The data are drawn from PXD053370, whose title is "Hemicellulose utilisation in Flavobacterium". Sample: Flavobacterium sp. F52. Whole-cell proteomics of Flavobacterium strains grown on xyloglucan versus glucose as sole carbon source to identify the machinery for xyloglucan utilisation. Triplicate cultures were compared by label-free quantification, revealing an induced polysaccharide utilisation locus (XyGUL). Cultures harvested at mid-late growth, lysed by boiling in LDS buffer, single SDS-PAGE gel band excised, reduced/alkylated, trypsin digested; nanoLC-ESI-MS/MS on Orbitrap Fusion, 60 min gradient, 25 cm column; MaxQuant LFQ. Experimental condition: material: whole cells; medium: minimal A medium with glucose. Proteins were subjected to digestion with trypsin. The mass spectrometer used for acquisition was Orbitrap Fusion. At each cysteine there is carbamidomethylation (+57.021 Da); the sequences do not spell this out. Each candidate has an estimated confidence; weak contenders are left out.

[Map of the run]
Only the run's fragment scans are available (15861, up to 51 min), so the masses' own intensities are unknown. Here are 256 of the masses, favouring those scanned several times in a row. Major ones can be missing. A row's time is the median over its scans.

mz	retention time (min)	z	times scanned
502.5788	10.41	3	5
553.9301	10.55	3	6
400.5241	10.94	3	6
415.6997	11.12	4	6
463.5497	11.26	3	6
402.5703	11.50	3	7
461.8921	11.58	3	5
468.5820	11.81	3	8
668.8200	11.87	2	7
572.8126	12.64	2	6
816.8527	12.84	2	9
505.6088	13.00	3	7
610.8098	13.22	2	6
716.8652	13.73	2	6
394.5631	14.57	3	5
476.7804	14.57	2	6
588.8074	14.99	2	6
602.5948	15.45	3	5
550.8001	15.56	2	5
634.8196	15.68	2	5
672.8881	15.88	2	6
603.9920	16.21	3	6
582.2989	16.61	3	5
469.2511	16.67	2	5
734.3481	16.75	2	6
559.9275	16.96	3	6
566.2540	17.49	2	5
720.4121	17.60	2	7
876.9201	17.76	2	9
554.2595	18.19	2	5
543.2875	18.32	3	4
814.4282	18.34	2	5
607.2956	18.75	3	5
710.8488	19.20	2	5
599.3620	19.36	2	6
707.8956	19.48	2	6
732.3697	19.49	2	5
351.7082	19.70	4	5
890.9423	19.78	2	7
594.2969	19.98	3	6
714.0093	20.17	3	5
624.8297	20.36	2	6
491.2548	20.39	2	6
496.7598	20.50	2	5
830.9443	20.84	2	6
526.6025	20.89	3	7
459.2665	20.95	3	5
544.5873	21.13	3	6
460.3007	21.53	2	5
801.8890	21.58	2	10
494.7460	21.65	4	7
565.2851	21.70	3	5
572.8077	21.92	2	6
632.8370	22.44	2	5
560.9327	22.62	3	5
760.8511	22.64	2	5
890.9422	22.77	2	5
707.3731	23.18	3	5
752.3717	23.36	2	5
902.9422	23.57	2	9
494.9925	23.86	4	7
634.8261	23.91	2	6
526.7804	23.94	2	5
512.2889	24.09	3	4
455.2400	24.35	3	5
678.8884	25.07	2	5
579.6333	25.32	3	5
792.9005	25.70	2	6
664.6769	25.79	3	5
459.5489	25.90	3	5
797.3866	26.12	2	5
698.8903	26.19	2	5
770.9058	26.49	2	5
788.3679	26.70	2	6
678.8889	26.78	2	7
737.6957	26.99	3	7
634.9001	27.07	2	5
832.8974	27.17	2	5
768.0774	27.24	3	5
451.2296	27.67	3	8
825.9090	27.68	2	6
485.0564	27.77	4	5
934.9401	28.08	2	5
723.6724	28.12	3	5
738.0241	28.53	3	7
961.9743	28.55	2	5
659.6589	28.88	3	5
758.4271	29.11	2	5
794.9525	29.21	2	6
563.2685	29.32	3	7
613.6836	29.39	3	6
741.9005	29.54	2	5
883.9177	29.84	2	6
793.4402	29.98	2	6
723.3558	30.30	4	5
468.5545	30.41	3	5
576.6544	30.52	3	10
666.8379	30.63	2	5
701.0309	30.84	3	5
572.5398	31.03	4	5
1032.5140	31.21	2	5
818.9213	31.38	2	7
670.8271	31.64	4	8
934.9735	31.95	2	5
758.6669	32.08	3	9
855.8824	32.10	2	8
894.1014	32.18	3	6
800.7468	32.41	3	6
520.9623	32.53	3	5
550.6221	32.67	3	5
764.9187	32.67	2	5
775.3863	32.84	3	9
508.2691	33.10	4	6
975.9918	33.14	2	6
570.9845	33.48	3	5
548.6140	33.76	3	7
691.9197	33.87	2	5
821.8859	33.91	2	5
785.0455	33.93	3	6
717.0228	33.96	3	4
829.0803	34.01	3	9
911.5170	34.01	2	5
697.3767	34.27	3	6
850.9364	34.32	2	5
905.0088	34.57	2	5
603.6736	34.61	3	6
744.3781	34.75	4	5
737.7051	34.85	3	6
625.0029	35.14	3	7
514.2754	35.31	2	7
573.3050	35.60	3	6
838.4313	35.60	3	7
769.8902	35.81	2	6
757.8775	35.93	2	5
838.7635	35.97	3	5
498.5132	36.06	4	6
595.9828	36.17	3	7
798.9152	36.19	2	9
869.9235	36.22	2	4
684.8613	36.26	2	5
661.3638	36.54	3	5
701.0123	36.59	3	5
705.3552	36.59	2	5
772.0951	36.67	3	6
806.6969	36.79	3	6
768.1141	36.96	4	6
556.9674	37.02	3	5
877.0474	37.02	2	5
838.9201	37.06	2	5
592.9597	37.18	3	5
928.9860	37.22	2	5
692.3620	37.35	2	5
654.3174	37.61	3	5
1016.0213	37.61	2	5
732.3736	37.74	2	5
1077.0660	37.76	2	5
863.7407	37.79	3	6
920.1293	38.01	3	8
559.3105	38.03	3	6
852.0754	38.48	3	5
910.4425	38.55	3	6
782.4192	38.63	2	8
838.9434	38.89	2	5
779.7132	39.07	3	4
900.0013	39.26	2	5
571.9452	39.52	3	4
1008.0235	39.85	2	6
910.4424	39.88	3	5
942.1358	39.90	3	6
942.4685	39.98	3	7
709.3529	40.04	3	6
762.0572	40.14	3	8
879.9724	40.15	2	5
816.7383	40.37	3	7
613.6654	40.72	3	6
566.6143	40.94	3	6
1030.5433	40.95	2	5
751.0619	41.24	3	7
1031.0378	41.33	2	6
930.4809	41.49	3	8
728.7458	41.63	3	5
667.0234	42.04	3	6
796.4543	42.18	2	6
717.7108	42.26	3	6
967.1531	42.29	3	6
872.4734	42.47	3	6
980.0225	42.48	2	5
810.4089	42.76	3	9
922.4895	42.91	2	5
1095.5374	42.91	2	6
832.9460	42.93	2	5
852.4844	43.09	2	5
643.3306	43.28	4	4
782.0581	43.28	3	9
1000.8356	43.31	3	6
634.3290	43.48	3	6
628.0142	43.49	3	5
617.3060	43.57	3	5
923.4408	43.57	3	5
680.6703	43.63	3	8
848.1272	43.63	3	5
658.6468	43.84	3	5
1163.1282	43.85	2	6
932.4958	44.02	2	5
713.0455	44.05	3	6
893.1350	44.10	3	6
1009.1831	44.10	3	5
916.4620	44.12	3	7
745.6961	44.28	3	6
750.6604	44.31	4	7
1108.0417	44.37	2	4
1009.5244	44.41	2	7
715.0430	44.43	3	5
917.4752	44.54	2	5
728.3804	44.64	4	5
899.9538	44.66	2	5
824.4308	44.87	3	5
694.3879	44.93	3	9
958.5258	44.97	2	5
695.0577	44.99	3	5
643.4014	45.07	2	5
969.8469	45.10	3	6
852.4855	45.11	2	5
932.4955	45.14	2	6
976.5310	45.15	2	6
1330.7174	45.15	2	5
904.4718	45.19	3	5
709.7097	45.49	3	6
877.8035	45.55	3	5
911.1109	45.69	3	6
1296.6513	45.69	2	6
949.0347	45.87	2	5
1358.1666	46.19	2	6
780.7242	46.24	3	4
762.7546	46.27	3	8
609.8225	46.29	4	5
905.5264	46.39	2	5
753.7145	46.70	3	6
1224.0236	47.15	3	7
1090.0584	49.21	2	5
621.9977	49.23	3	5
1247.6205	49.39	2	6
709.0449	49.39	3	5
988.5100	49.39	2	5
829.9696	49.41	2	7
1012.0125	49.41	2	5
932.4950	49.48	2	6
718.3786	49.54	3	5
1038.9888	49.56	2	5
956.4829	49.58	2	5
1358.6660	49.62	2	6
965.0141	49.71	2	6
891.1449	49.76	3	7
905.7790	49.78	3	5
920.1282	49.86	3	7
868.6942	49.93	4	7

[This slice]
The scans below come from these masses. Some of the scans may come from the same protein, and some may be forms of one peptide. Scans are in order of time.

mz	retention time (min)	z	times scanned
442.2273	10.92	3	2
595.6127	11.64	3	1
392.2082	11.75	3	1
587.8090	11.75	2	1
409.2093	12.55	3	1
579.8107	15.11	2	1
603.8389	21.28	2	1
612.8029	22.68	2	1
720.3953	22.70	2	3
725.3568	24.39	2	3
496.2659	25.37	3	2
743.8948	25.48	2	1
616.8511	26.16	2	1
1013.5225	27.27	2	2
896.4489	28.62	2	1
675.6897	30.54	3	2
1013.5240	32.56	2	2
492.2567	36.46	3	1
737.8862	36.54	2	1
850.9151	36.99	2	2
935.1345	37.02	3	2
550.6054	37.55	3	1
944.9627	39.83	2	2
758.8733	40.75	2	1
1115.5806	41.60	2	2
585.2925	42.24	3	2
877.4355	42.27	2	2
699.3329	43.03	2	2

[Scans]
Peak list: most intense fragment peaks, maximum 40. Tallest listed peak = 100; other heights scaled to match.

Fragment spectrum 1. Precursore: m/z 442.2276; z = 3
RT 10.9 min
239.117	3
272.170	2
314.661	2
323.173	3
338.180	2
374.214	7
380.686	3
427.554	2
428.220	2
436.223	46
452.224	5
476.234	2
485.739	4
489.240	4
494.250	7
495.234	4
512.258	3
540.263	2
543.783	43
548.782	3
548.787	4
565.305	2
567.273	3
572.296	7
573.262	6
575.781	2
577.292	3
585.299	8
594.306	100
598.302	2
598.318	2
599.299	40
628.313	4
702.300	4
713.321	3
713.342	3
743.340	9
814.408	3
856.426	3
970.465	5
Annotated peaks:
y5-NH3++ 314.66
y5++ 323.17
b3 338.18
y3 374.21
y6++ 380.69
y7-H2O++ 428.22
precursor-H2O+++ 436.22
b4 452.22
b8++ 476.23
y8-NH3++ 485.74
y4 489.24
y8++ 494.25
b9++ 540.26
y9++ 543.78
b5 565.31
b10-NH3++ 567.27
b10++ 575.78
y10-H2O++ 585.30
y10++ 594.31
y5-NH3 628.31
y6-NH3 743.34
y7-NH3 856.43
y8-NH3 970.47
Proposed peptide: HTVNIDRDQAR
Probability: 99%

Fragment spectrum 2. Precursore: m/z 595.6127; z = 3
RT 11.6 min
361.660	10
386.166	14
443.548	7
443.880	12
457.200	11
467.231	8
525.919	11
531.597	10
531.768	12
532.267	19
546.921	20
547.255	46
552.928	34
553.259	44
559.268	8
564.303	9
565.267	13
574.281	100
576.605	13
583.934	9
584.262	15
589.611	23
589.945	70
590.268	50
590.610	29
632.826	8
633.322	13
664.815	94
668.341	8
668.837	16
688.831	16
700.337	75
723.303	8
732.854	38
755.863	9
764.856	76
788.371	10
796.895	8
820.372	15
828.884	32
Annotated peaks:
y6++ 361.66
b4 386.17
b5 457.20
y9++ 531.77
b10++ 532.27
y14+++ 552.93
y14+++ iso1 553.26
precursor-CH4SO+++ 574.28
y15+++ 576.61
precursor-H2O+++ 589.61
precursor-NH3+++ 589.95
y11++ 664.82
y12-CH4SO++ 668.34
b13++ 688.83
y12++ 700.34
b7 723.30
y13-CH4SO++ 732.85
y13-H2O++ 755.86
y13++ 764.86
y14-NH3++ 820.37
y14++ 828.88
Proposed peptide: GAQEAHEAIRPTDM(+15.99)SR
Probability: 90%

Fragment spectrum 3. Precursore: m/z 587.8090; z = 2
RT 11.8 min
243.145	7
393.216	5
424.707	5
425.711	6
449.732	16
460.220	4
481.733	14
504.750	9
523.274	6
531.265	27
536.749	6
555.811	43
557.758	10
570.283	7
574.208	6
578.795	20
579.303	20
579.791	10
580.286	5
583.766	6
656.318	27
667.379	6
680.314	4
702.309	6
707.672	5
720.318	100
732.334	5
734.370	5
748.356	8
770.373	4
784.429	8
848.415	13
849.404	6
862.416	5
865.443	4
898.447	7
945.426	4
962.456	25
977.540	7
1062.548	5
Annotated peaks:
internal-NK 243.15
y3 393.22
y7++ 424.71
y8-CH4SO++ 449.73
y8++ 481.73
y9++ 531.27
precursor-CH4SO++ 555.81
precursor-H2O++ 578.80
precursor-NH3++ 579.30
y6-CH4SO 656.32
b6 667.38
y6-H2O 702.31
y6 720.32
y7 848.42
y8-NH3 945.43
y8 962.46
Proposed peptide: LVNKPDDVM(+15.99)K
Probability: 99%

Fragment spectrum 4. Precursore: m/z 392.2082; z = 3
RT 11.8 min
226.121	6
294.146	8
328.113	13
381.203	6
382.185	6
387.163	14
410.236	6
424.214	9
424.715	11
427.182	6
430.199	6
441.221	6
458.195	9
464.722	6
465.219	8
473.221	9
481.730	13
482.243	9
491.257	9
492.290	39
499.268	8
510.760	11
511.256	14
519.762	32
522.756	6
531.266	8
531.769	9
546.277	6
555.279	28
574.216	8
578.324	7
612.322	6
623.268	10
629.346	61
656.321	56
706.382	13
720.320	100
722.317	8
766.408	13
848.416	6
Same neutral mass as scan 3, at another charge and at about the same time. Shared peaks include that scan's y6, y7, y7++, y8++ and y9++.
Annotated peaks:
y2 294.15
internal-PDD 328.11
y7++ 424.72
internal-PDDV 427.18
y8-NH3++ 473.22
y8++ 481.73
y9-CH4SO++ 499.27
y9-NH3++ 522.76
y9++ 531.27
y9++ iso1 531.77
internal-PDDVM(+15.99) 574.22
y5 623.27
y6-CH4SO 656.32
y6 720.32
y7 848.42
Proposed peptide: LVNKPDDVM(+15.99)K
Probability: 99%

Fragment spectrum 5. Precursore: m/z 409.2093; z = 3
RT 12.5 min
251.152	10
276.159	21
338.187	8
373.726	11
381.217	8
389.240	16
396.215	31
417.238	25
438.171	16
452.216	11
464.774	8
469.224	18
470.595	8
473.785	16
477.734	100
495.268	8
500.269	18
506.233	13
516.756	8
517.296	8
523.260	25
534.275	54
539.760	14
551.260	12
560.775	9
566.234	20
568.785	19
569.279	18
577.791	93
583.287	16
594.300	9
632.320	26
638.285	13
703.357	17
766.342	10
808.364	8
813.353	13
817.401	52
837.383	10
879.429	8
Annotated peaks:
y3 389.24
internal-HNAD 438.17
y8-NH3++ 469.22
y8++ 477.73
a5 495.27
y4-NH3 500.27
b5-NH3 506.23
y4 517.30
b5 523.26
y9++ 534.28
y10-H2O++ 568.79
y10-NH3++ 569.28
y10++ 577.79
b6 594.30
y5 632.32
y6 703.36
y7 817.40
b8 837.38
Proposed peptide: ASLHNADQIEK
Probability: 99%

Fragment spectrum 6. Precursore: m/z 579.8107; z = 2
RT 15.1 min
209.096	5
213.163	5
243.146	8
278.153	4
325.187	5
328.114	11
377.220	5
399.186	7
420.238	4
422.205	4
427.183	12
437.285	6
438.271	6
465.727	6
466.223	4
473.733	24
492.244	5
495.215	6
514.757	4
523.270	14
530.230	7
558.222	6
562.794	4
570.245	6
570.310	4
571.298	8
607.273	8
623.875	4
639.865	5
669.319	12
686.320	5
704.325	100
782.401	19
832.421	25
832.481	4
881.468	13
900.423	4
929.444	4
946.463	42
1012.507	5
Against scan 4, this peptide measures about 16.00 Da lighter. Moved by the same mass, divided by the ion's charge: that scan's y2 to 278.15, y5 to 607.27, y6 to 704.33, y7 to 832.42, y8++ to 473.73.
Annotated peaks:
internal-NK 243.15
y2 278.15
b6-H2O++ 325.19
internal-PDD 328.11
y3 377.22
internal-PDDV 427.18
b4-H2O 437.29
b4-NH3 438.27
y8++ 473.73
y4 492.24
y9-NH3++ 514.76
y9++ 523.27
internal-PDDVM 558.22
precursor-NH3++ 571.30
y5 607.27
y6-H2O 686.32
y6 704.33
b7 782.40
y7 832.42
b8 881.47
y8-NH3 929.44
y8 946.46
b9 1012.51
Proposed peptide: LVNKPDDVMK
Probability: 99%

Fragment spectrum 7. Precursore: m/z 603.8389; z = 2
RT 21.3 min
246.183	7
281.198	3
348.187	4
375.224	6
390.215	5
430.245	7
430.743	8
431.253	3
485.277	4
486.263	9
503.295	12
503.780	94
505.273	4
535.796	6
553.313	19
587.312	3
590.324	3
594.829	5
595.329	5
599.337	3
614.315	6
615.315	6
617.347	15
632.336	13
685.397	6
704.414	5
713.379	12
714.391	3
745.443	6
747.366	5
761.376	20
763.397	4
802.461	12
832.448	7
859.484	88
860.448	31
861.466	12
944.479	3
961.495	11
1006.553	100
Annotated peaks:
y2 246.18
b3 348.19
y3 375.22
internal-FGGK 390.22
y8++ 430.25
y8++ iso1 430.74
y9++ 503.78
y10++ 553.31
b6 590.32
precursor-H2O++ 594.83
precursor-NH3++ 595.33
y5-H2O 599.34
y5 617.35
b7-H2O 685.40
y6 745.44
y7 802.46
b8 832.45
y8 859.48
b9-NH3 944.48
b9 961.50
y9 1006.55
Proposed peptide: TVFGGKIEEVK
Probability: 99%

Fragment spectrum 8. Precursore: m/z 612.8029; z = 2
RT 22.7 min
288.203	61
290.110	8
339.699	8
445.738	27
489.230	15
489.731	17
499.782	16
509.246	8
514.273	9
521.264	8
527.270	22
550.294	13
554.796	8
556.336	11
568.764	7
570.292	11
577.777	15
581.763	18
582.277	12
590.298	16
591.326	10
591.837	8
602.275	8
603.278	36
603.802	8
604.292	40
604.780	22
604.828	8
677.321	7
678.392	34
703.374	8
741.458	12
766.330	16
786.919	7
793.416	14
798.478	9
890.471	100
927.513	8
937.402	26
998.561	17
Annotated peaks:
y2 288.20
y5++ 339.70
y7++ 445.74
y8++ 527.27
y4 550.29
internal-PDKFD 603.28
precursor-H2O++ 603.80
precursor-NH3++ 604.29
y5 678.39
y6 793.42
y7 890.47
b8 937.40
Proposed peptide: GNYPDKFDIR
Probability: 99%

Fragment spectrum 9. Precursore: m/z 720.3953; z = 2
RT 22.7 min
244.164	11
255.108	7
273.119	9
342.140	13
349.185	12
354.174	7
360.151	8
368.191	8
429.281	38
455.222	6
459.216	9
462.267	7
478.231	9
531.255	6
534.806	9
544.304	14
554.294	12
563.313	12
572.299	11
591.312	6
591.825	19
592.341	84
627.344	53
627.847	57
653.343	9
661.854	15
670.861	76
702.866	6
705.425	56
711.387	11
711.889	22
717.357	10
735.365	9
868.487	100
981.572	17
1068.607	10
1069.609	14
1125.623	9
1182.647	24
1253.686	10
Annotated peaks:
y2 244.16
internal-SAGG 273.12
internal-YGK 349.19
b5-H2O 354.17
y4 429.28
b6 459.22
internal-IYGK 462.27
y9++ 534.81
a7 544.30
b7-H2O 554.29
y10++ 563.31
b7 572.30
y11++ 591.83
y5 592.34
y12++ 627.34
y12++ iso1 627.85
y13-H2O++ 661.85
y13++ 670.86
y6 705.43
precursor-H2O++ 711.39
b8-H2O 717.36
b8 735.37
y7 868.49
y8 981.57
y9 1068.61
y10 1125.62
y11 1182.65
y12 1253.69
Proposed peptide: VSAGGSIYIYGKPK
Probability: 99%

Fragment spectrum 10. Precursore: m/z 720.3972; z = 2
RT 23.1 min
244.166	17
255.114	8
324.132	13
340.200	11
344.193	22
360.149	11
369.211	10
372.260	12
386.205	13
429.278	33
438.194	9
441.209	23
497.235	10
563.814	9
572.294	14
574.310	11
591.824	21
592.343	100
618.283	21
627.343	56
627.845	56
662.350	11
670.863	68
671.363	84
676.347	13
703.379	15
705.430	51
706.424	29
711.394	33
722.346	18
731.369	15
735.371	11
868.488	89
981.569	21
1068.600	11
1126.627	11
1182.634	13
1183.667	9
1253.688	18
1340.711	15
The same precursor as scan 9 and at about the same time. Recurring here: that scan's y7, y8, y9, y11, y11++, y12, y12++ and y13++.
Annotated peaks:
y2 244.17
y3 372.26
y4 429.28
b6-H2O 441.21
internal-YIYG 497.24
b7 572.29
y11++ 591.82
y5 592.34
y12++ 627.34
y12++ iso1 627.85
y13-NH3++ 662.35
y13++ 670.86
y13++ iso1 671.36
y6 705.43
precursor-H2O++ 711.39
b8 735.37
y7 868.49
y8 981.57
y9 1068.60
y11 1182.63
y12 1253.69
y13 1340.71
Proposed peptide: VSAGGSIYIYGKPK
Probability: 99%

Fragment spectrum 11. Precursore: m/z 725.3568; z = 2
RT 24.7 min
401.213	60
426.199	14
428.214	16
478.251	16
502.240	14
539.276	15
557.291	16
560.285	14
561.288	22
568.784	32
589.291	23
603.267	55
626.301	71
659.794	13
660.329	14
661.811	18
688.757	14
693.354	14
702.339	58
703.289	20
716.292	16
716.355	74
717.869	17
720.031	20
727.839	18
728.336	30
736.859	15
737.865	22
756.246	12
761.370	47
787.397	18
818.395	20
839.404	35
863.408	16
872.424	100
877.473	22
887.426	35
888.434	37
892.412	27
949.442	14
Annotated peaks:
precursor-H2O++ 716.36
y7 818.40
y8 949.44
Proposed peptide: TLASQMSDAQLER
Probability: 45%
Other candidates: TIASQMSDAQLER 15%

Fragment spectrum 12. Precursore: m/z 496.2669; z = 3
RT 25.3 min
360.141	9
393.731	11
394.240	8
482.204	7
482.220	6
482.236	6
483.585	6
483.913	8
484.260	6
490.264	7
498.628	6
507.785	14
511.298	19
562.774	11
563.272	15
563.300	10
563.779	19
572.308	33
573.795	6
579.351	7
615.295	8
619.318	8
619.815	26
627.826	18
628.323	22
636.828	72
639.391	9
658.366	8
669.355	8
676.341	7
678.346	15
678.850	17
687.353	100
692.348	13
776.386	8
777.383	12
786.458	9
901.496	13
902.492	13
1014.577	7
Annotated peaks:
internal-TEE 360.14
y6++ 393.73
precursor-H2O+++ 490.26
y8++ 507.79
y4 511.30
y9-H2O++ 563.30
y9++ 572.31
y10-H2O++ 627.83
y10-NH3++ 628.32
y10++ 636.83
y5 639.39
y11-H2O++ 678.35
y11-NH3++ 678.85
y11++ 687.35
y6 786.46
y7 901.50
y7 iso1 902.49
y8 1014.58
Proposed peptide: LTEELDFKLNHK
Probability: 99%

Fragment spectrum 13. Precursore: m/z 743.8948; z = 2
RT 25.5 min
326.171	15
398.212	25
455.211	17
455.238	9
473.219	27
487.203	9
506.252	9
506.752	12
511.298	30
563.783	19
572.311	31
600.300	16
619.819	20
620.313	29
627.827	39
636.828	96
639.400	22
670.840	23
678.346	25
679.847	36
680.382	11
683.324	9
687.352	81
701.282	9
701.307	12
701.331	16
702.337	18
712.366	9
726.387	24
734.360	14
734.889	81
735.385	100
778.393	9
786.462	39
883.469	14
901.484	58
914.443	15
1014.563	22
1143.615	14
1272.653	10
The same neutral mass as scan 12, at another charge and at about the same time. Shared peaks include scan 12's y4, y5, y6, y7, y8, y9++, y10++ and y11++.
Annotated peaks:
b3-H2O 326.17
y3 398.21
b4-H2O 455.21
b4 473.22
internal-EELD 487.20
y4 511.30
y9++ 572.31
y10-H2O++ 627.83
y10++ 636.83
y5 639.40
b11++ 670.84
y11-H2O++ 678.35
b6-H2O 683.32
y11++ 687.35
b6 701.33
precursor-H2O++ 734.89
precursor-NH3++ 735.39
y6 786.46
y7-H2O 883.47
y7 901.48
y8 1014.56
y9 1143.62
y10 1272.65
Proposed peptide: LTEELDFKLNHK
Probability: 99%

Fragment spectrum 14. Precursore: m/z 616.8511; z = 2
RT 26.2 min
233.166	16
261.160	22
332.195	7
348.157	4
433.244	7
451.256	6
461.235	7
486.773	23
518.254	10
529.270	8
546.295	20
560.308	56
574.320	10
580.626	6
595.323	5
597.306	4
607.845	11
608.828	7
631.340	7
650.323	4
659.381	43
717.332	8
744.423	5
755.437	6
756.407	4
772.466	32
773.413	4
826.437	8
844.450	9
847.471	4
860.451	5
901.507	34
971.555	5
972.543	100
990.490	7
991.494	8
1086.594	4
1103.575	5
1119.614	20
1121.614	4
Annotated peaks:
a2 233.17
b2 261.16
b3 332.20
a4 433.24
y7++ 451.26
b4 461.24
y8++ 486.77
y4-NH3 529.27
y4 546.30
y9++ 560.31
b5 574.32
precursor-H2O++ 607.85
y5 659.38
y6-NH3 755.44
y6 772.47
y7 901.51
b8 971.56
y8 972.54
b9 1086.59
y9 1119.61
Proposed peptide: IFAEIIRQDK
Probability: 99%
Probably co-isolated: KIMDILQDQK/2 at m/z 616.34, with y4 518.25, y5 631.34, y6 744.42, y8 990.49, y9 1103.58

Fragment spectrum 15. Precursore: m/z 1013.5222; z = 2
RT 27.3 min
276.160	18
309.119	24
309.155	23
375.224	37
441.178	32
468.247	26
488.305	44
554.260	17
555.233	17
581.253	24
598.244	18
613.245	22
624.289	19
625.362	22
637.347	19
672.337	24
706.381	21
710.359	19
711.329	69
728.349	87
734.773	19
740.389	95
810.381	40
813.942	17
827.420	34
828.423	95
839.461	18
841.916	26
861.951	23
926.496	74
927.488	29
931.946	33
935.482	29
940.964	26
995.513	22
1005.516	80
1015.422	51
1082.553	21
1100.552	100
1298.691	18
Annotated peaks:
y2 276.16
y3 375.22
y4 488.31
b6-NH3 598.24
y5 625.36
y13++ 706.38
b7-H2O 710.36
b7-NH3 711.33
b7 728.35
y6 740.39
y15++ 813.94
b8 827.42
y7 839.46
b9 926.50
b18-NH3++ 931.95
y17++ 935.48
b10-H2O 995.51
b11-H2O 1082.55
b11 1100.55
y12 1298.69
Proposed peptide: GVNETNIVVSSSVN(+0.98)HLVEK
Probability: 99%

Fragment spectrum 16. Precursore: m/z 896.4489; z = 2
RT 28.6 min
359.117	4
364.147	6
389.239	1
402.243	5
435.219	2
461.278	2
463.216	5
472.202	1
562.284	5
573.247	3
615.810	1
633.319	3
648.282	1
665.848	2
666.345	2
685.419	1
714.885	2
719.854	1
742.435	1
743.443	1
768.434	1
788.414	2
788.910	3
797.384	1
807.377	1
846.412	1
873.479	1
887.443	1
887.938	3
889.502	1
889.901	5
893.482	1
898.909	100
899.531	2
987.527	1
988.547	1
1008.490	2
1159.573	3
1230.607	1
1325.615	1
Annotated peaks:
b3 364.15
y3 389.24
a4 435.22
b4 463.22
b5 562.28
y12++ 615.81
b6 633.32
y6 685.42
y14++ 714.89
y7 742.44
y15++ 788.41
y15++ iso1 788.91
y8 873.48
precursor-H2O++ 887.44
precursor-NH3++ 887.94
y9 987.53
y11 1159.57
y12 1230.61
Proposed peptide: TDFVVAGDNMGPAKLEK
Probability: 99%

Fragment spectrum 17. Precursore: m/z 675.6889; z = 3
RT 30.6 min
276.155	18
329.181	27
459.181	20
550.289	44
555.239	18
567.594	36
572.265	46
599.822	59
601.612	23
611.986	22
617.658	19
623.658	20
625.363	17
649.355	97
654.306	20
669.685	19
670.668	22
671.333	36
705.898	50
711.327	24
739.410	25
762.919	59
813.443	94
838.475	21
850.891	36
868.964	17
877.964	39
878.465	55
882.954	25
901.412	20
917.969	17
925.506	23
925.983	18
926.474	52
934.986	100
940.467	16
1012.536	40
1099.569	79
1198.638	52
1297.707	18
Compared with scan 15, this peptide measures about 0.98 Da lighter. The peaks in common include that scan's y2 and y5. Moved by the same mass, divided by the ion's charge: scan 15's y6 to 739.41, y7 to 838.48, y12 to 1297.71, y13++ to 705.90, y15++ to 813.44.
Annotated peaks:
y2 276.16
internal-TNI 329.18
internal-NETN 459.18
y10++ 550.29
y11++ 599.82
y17+++ 623.66
y5 625.36
y12++ 649.36
precursor-H2O+++ 669.69
y13++ 705.90
b7-NH3 711.33
y6 739.41
y14++ 762.92
y15++ 813.44
y7 838.48
y16-H2O++ 868.96
y16++ 877.96
y16++ iso1 878.47
y8 925.51
y17-H2O++ 925.98
y17-NH3++ 926.47
y17++ 934.99
y9 1012.54
y10 1099.57
y11 1198.64
y12 1297.71
Proposed peptide: GVNETNIVVSSSVNHLVEK
Probability: 99%

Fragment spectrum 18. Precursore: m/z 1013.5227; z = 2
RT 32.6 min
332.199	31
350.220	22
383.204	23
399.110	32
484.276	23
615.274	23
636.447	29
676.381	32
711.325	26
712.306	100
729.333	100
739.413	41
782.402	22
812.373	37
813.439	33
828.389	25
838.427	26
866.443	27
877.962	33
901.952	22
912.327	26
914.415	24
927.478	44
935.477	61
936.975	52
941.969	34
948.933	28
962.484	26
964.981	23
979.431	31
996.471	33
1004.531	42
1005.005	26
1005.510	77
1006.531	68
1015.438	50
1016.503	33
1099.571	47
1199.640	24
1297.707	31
Relative to scan 17, this peptide measures about 0.99 Da heavier. Shared peaks include scan 17's y6, y10, y12, y15++ and y16++. Shifted by that mass, divided by the ion's charge: scan 17's y17++ to 935.48.
Annotated peaks:
internal-HLV 350.22
b7-H2O 711.33
b7-NH3 712.31
b7 729.33
y6 739.41
y15++ 813.44
y16++ 877.96
b9 927.48
y17++ 935.48
precursor-H2O++ 1004.53
precursor-NH3++ 1005.01
y10 1099.57
y12 1297.71
Proposed peptide: GVN(+0.98)ETNIVVSSSVNHLVEK
Probability: 60%

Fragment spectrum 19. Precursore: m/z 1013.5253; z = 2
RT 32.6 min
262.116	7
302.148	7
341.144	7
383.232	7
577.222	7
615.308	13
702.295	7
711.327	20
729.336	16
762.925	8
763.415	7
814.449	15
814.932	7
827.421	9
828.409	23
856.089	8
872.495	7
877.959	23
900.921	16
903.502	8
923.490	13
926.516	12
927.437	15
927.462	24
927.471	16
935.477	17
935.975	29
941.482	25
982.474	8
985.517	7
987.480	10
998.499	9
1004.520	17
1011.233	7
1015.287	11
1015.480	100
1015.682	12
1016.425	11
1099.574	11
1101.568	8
Against scan 17, this peptide measures about 0.99 Da heavier. Shared peaks include scan 17's y10, y14++ and y16++. Shifted by that mass, divided by the ion's charge: that scan's y17++ to 935.48.
Annotated peaks:
b7-H2O 711.33
b7 729.34
y14++ 762.93
b8 828.41
y16++ 877.96
b9 927.47
y17++ 935.48
y17++ iso1 935.98
precursor-H2O++ 1004.52
y10 1099.57
Proposed peptide: GVN(+0.98)ETNIVVSSSVNHLVEK
Probability: 60%
Other candidates: GVNETN(+0.98)IVVSSSVNHLVEK 10%

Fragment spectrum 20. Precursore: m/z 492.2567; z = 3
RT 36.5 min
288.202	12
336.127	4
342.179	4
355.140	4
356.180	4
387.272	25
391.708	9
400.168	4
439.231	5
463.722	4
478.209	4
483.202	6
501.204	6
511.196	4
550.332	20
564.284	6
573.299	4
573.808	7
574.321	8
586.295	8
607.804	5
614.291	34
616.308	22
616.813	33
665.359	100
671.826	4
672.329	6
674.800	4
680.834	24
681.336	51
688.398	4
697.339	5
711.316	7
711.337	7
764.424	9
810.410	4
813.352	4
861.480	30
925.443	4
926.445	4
Annotated peaks:
y2 288.20
b6++ 356.18
y3 387.27
internal-TDHF 501.20
y4 550.33
y9++ 573.30
a5 586.30
b5 614.29
y5 665.36
y11-H2O++ 672.33
y11++ 681.34
b6 711.34
y6 764.42
b7 810.41
y7 861.48
b8 925.44
b8 iso1 926.45
Proposed peptide: LTDHFPVDYVLR
Probability: 99%

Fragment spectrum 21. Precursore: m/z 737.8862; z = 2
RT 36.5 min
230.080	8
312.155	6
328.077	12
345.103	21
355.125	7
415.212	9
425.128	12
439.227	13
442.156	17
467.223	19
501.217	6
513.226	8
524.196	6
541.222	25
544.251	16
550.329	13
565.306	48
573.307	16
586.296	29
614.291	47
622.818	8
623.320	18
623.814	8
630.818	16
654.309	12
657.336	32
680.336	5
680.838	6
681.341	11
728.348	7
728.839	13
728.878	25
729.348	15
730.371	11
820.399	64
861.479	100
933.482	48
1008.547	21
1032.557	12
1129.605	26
Same neutral mass as scan 20, at another charge and at about the same time. Shared peaks include scan 20's b5, y4, y7, y9++ and y11++.
Annotated peaks:
b3-H2O 312.16
a4 439.23
b4 467.22
y4 550.33
y9++ 573.31
a5 586.30
b5 614.29
y10++ 630.82
y11++ 681.34
precursor-H2O++ 728.88
y7 861.48
y8 1008.55
Proposed peptide: LTDHFPVDYVLR
Probability: 99%

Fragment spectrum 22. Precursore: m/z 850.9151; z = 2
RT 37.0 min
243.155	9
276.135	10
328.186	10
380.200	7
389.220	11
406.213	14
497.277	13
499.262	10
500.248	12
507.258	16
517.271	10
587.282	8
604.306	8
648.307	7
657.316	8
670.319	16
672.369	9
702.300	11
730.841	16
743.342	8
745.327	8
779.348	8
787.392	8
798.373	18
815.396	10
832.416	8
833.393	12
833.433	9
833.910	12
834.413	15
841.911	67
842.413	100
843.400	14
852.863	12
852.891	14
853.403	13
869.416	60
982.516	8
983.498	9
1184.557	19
Annotated peaks:
internal-FQ 276.14
b3 389.22
y4 406.21
b4-H2O 499.26
b4-NH3 500.25
y5 507.26
b4 517.27
b5-NH3 587.28
b5 604.31
y6 670.32
b6-NH3 702.30
y7 798.37
b7-NH3 815.40
b7 832.42
precursor-H2O++ 841.91
precursor-H2O++ iso1 842.41
y8 869.42
y11 1184.56
Proposed peptide: QIFQSDIAQYTGMAK
Probability: 99%

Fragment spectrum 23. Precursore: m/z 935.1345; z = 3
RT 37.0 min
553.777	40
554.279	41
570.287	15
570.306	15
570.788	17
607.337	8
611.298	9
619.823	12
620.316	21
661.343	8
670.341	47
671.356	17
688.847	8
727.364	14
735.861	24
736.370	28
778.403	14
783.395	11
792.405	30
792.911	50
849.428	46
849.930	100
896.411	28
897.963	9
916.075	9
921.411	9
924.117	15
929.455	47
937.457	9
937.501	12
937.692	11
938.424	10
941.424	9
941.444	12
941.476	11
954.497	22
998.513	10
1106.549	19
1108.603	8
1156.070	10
Annotated peaks:
y10++ 553.78
y10++ iso1 554.28
b13++ 735.86
b14-H2O++ 783.40
b14++ 792.41
b14++ iso1 792.91
b15++ 849.43
y8 896.41
b16++ 897.96
precursor-NH3+++ 929.46
b17++ 954.50
y10 1106.55
Proposed peptide: LSTALKEEHNVTM(+15.99)LNPLSSDLSTMR
Probability: 45%
Other candidates: LSTALKEEH(+15.99)NVTMLNPLSSDLSTMR 15%

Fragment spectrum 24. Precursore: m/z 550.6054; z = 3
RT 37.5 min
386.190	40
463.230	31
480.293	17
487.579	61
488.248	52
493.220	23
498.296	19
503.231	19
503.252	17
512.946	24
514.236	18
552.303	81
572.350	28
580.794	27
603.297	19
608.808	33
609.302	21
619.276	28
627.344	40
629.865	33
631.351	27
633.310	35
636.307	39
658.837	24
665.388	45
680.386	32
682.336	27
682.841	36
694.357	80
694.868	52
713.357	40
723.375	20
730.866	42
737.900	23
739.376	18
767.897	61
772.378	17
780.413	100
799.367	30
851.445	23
Annotated peaks:
b9++ 493.22
internal-VHNY 514.24
y4 552.30
b6-NH3 619.28
y10++ 633.31
b6 636.31
y5 665.39
y11++ 682.84
y12-NH3++ 730.87
y12++ 739.38
y13++ 767.90
y6 780.41
b7 799.37
y7 851.45
Proposed peptide: N(+0.98)GLVHNYADLYELK
Probability: 98%

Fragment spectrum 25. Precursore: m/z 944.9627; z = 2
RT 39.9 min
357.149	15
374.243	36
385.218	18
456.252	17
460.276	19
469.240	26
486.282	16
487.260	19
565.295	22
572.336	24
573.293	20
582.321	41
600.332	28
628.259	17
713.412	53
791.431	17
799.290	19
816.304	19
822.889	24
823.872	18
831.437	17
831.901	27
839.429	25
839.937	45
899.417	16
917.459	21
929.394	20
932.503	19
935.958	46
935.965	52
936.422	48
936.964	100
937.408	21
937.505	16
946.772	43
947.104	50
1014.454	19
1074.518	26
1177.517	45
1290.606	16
Annotated peaks:
y3 374.24
y9 932.50
precursor-H2O++ 935.96
Proposed peptide: SELTDYTFAASETVLNK
Probability: 60%

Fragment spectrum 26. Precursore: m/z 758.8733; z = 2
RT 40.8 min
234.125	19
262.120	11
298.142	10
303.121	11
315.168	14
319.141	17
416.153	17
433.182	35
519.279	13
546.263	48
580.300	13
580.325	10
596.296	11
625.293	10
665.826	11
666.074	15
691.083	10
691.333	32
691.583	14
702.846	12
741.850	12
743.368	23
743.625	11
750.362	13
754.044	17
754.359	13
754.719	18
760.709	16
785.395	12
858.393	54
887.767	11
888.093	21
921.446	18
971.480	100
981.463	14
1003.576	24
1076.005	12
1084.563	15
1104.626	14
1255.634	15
Annotated peaks:
a2 234.13
b2 262.12
b3 319.14
b4-NH3 416.15
b4 433.18
b5 546.26
y5 580.30
y6 743.37
precursor-NH3++ 750.36
y7 858.39
y8 971.48
y9 1084.56
y11 1255.63
Proposed peptide: NFGNILDYNFTAK
Probability: 99%

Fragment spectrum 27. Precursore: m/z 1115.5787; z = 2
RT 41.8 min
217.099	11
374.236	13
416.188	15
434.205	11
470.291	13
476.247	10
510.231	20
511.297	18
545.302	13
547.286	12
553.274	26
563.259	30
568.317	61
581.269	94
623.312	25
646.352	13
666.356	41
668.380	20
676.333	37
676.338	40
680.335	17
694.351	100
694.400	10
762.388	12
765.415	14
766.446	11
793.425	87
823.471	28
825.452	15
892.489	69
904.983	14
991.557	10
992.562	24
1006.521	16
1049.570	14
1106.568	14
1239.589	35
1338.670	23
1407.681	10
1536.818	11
Annotated peaks: none made
Proposed peptide: unknown
A peptide near this m/z would explain some peaks: AFGFSAIVVVGDENGVVGHGLGK/2 at m/z 1115.08, with b5 510.23, y5 511.30, y6 568.32, b6 581.27, b8 793.43, b9 892.49, b10 991.56

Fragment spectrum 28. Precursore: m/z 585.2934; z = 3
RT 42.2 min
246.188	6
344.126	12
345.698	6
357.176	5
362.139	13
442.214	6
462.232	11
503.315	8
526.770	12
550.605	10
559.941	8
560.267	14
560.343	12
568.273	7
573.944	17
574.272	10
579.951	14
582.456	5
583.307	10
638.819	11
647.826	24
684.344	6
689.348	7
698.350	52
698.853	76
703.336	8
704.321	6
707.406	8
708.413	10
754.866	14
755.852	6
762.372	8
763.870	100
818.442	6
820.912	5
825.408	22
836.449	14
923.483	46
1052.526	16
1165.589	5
Annotated peaks:
internal-MTE-H2O 344.13
y6-NH3++ 345.70
internal-MTE 362.14
b4-H2O 442.21
internal-EFGK 462.23
y4 503.32
y9++ 526.77
y5 560.34
y10++ 583.31
y11-H2O++ 638.82
y11++ 647.83
b6-H2O 684.34
y12-H2O++ 689.35
y12++ 698.35
y12++ iso1 698.85
y6 707.41
y13-H2O++ 754.87
y13++ 763.87
y7-H2O 818.44
y7 836.45
y8 923.48
y9 1052.53
y10 1165.59
Proposed peptide: NIMTELESEFGKEVK
Probability: 99%

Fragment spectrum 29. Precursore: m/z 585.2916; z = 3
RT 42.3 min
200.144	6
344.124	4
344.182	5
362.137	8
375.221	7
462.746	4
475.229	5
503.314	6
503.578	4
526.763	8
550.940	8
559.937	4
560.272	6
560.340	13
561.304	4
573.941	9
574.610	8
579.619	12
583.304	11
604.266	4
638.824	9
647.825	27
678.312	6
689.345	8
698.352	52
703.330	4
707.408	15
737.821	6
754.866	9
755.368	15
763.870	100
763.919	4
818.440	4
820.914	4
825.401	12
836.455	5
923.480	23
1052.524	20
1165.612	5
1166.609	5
Same precursor as scan 28 and at about the same time. Recurring here: that scan's y8, y9, y9++, y10, y10++, y11++, y12++ and y13++.
Annotated peaks:
internal-MTE-H2O 344.12
internal-TEL 344.18
internal-MTE 362.14
y3 375.22
y4 503.31
y9++ 526.76
y5 560.34
precursor-NH3+++ 579.62
y10++ 583.30
y11-H2O++ 638.82
y11++ 647.83
y12-H2O++ 689.35
y12++ 698.35
y6 707.41
y13-H2O++ 754.87
y13-NH3++ 755.37
y13++ 763.87
y7-H2O 818.44
y7 836.46
y8 923.48
y9 1052.52
y10 1165.61
y10 iso1 1166.61
Proposed peptide: NIMTELESEFGKEVK
Probability: 99%

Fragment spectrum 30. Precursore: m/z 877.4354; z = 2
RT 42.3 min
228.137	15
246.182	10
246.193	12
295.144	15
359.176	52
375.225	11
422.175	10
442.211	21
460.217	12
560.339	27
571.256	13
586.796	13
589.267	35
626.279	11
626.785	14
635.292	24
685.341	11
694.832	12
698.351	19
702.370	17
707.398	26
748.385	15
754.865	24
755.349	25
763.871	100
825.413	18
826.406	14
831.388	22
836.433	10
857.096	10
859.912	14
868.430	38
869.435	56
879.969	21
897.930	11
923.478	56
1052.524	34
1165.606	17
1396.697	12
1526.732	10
The same neutral mass as scan 28, at another charge and at about the same time. Shared peaks include that scan's y5, y6, y8, y9, y10, y12++ and y13++.
Annotated peaks:
b2 228.14
y2 246.18
b3 359.18
y3 375.23
b4-H2O 442.21
b4 460.22
y5 560.34
b5-H2O 571.26
b5 589.27
y12++ 698.35
y6 707.40
b13++ 754.87
y13-NH3++ 755.35
y13++ 763.87
b7 831.39
precursor-H2O++ 868.43
y8 923.48
y9 1052.52
y10 1165.61
y13 1526.73
Proposed peptide: NIMTELESEFGKEVK
Probability: 99%

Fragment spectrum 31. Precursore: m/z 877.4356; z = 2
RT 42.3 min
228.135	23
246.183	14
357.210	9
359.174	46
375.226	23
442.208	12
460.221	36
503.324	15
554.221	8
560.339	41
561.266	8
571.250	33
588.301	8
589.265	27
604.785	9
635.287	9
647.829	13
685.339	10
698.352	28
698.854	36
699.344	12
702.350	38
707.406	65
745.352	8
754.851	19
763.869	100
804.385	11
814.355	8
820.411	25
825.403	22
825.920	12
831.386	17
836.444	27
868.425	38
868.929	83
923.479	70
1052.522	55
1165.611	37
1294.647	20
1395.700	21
Same precursor as scan 30 and at about the same time. Shared peaks include that scan's y3, y5, y6, y8, y9, y10, y12++ and y13++.
Annotated peaks:
b2 228.14
y2 246.18
y3-H2O 357.21
b3 359.17
y3 375.23
b4-H2O 442.21
b4 460.22
y4 503.32
y5 560.34
a5 561.27
b5-H2O 571.25
b5 589.27
y11++ 647.83
y12++ 698.35
y12++ iso1 698.85
b6 702.35
y6 707.41
b13++ 754.85
y13++ 763.87
b14++ 804.39
b7-NH3 814.36
y14++ 820.41
b7 831.39
y7 836.44
precursor-H2O++ 868.43
precursor-NH3++ 868.93
y8 923.48
y9 1052.52
y10 1165.61
y11 1294.65
y12 1395.70
Proposed peptide: NIMTELESEFGKEVK
Probability: 99%

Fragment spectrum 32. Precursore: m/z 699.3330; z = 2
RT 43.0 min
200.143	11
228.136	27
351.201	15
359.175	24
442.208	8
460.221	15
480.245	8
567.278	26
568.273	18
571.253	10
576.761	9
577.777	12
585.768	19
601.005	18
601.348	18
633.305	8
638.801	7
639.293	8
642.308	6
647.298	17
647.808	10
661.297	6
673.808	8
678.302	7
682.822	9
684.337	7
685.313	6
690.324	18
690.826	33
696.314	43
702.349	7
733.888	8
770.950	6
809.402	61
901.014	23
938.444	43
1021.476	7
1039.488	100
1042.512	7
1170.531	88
Against scan 29, this peptide measures about 356.20 Da lighter. Shifted by that mass: that scan's y6 to 351.20 (y3 here), y7 to 480.25 (y4 here), y8 to 567.28 (y5 here), y9 to 696.31 (y6 here), y10 to 809.40 (y7 here).
Annotated peaks:
a2 200.14
b2 228.14
y3 351.20
b3 359.18
b4-H2O 442.21
b4 460.22
y4 480.25
y5 567.28
b5-H2O 571.25
y10-H2O++ 576.76
y10++ 585.77
y11-H2O++ 633.31
y11++ 642.31
y6-H2O 678.30
b6-H2O 684.34
b6-NH3 685.31
precursor-H2O++ 690.32
precursor-NH3++ 690.83
y6 696.31
b6 702.35
y7 809.40
y8 938.44
y9-H2O 1021.48
y9 1039.49
y10 1170.53
Proposed peptide: NIMTELESEFGK
Probability: 99%

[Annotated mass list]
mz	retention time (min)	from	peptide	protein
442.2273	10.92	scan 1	HTVNIDRDQAR	topA
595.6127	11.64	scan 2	GAQEAHEAIRPTDM(+15.99)SR	topA
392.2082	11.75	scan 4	LVNKPDDVM(+15.99)K	Membrane protein YfhO (A0A444VUG6)
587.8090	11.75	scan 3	LVNKPDDVM(+15.99)K	Membrane protein YfhO (A0A444VUG6)
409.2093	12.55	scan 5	ASLHNADQIEK	ligA
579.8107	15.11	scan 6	LVNKPDDVMK	Membrane protein YfhO (A0A444VUG6)
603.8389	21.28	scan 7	TVFGGKIEEVK	DUF2807 domain containing protein (A0A444W2H2)
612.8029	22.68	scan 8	GNYPDKFDIR	ligA
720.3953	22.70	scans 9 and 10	VSAGGSIYIYGKPK	DUF2807 domain containing protein (A0A444W2H2)
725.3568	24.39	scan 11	TLASQMSDAQLER (only a guess)	topA, if the peptide is right
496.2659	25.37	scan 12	LTEELDFKLNHK	ACT_7 domain containing protein (A0A1G5BJH3)
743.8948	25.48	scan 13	LTEELDFKLNHK	ACT_7 domain containing protein (A0A1G5BJH3)
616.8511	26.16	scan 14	IFAEIIRQDK	-
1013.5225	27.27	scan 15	GVNETNIVVSSSVN(+0.98)HLVEK	ACT_7 domain containing protein (A0A1G5BJH3)
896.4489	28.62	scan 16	TDFVVAGDNMGPAKLEK	ligA
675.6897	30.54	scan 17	GVNETNIVVSSSVNHLVEK	ACT_7 domain containing protein (A0A1G5BJH3)
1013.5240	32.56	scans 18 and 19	GVN(+0.98)ETNIVVSSSVNHLVEK (uncertain)	ACT_7 domain containing protein (A0A1G5BJH3), if the peptide is right
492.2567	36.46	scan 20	LTDHFPVDYVLR	Membrane protein YfhO (A0A444VUG6)
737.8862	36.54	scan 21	LTDHFPVDYVLR	Membrane protein YfhO (A0A444VUG6)
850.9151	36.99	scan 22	QIFQSDIAQYTGMAK	Membrane protein YfhO (A0A444VUG6)
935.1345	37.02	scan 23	LSTALKEEHNVTM(+15.99)LNPLSSDLSTMR (only a guess)	-
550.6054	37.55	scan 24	N(+0.98)GLVHNYADLYELK	ligA
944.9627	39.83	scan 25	SELTDYTFAASETVLNK (uncertain)	ACT_7 domain containing protein (A0A1G5BJH3), if the peptide is right
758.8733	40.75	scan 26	NFGNILDYNFTAK	topA
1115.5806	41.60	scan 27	no label	-
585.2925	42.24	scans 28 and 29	NIMTELESEFGKEVK	ACT_7 domain containing protein (A0A1G5BJH3)
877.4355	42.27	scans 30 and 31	NIMTELESEFGKEVK	ACT_7 domain containing protein (A0A1G5BJH3)
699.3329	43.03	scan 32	NIMTELESEFGK	ACT_7 domain containing protein (A0A1G5BJH3)

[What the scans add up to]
- Scans 1, 2 and 26: 3 peptides of DNA topoisomerase 1 (topA, A0A444W1P6, Flavobacterium anhuiense). These scans cover residues 331-357 and 537-549 of its 849 residues. Scan 11 may belong here too.
- Scans 3, 4, 6, 20, 21 and 22: 3 peptides of Membrane protein YfhO (NU08_3632, A0A444VUG6, Flavobacterium anhuiense). These scans cover residues 33-47, 659-668 and 746-757 of its 814 residues.
- Scans 5, 8, 16 and 24: 4 peptides of DNA ligase (ligA, A0AAC9D6B7, Flavobacterium anhuiense). These scans cover residues 159-168, 351-361, 460-473 and 630-646 of its 667 residues.
- Scans 7, 9 and 10: 2 peptides of DUF2807 domain containing protein (NU08_0614, A0A444W2H2, Flavobacterium anhuiense). These scans cover residues 193-206 and 212-222 of its 222 residues.
- Scans 12, 13, 15, 17, 28, 29, 30, 31 and 32: 4 peptides of ACT_7 domain containing protein (BB050_01407, A0A1G5BJH3, Flavobacterium anhuiense). These scans cover residues 35-49, 60-71 and 123-141 of its 218 residues. Scans 18, 19 and 25 may belong here too.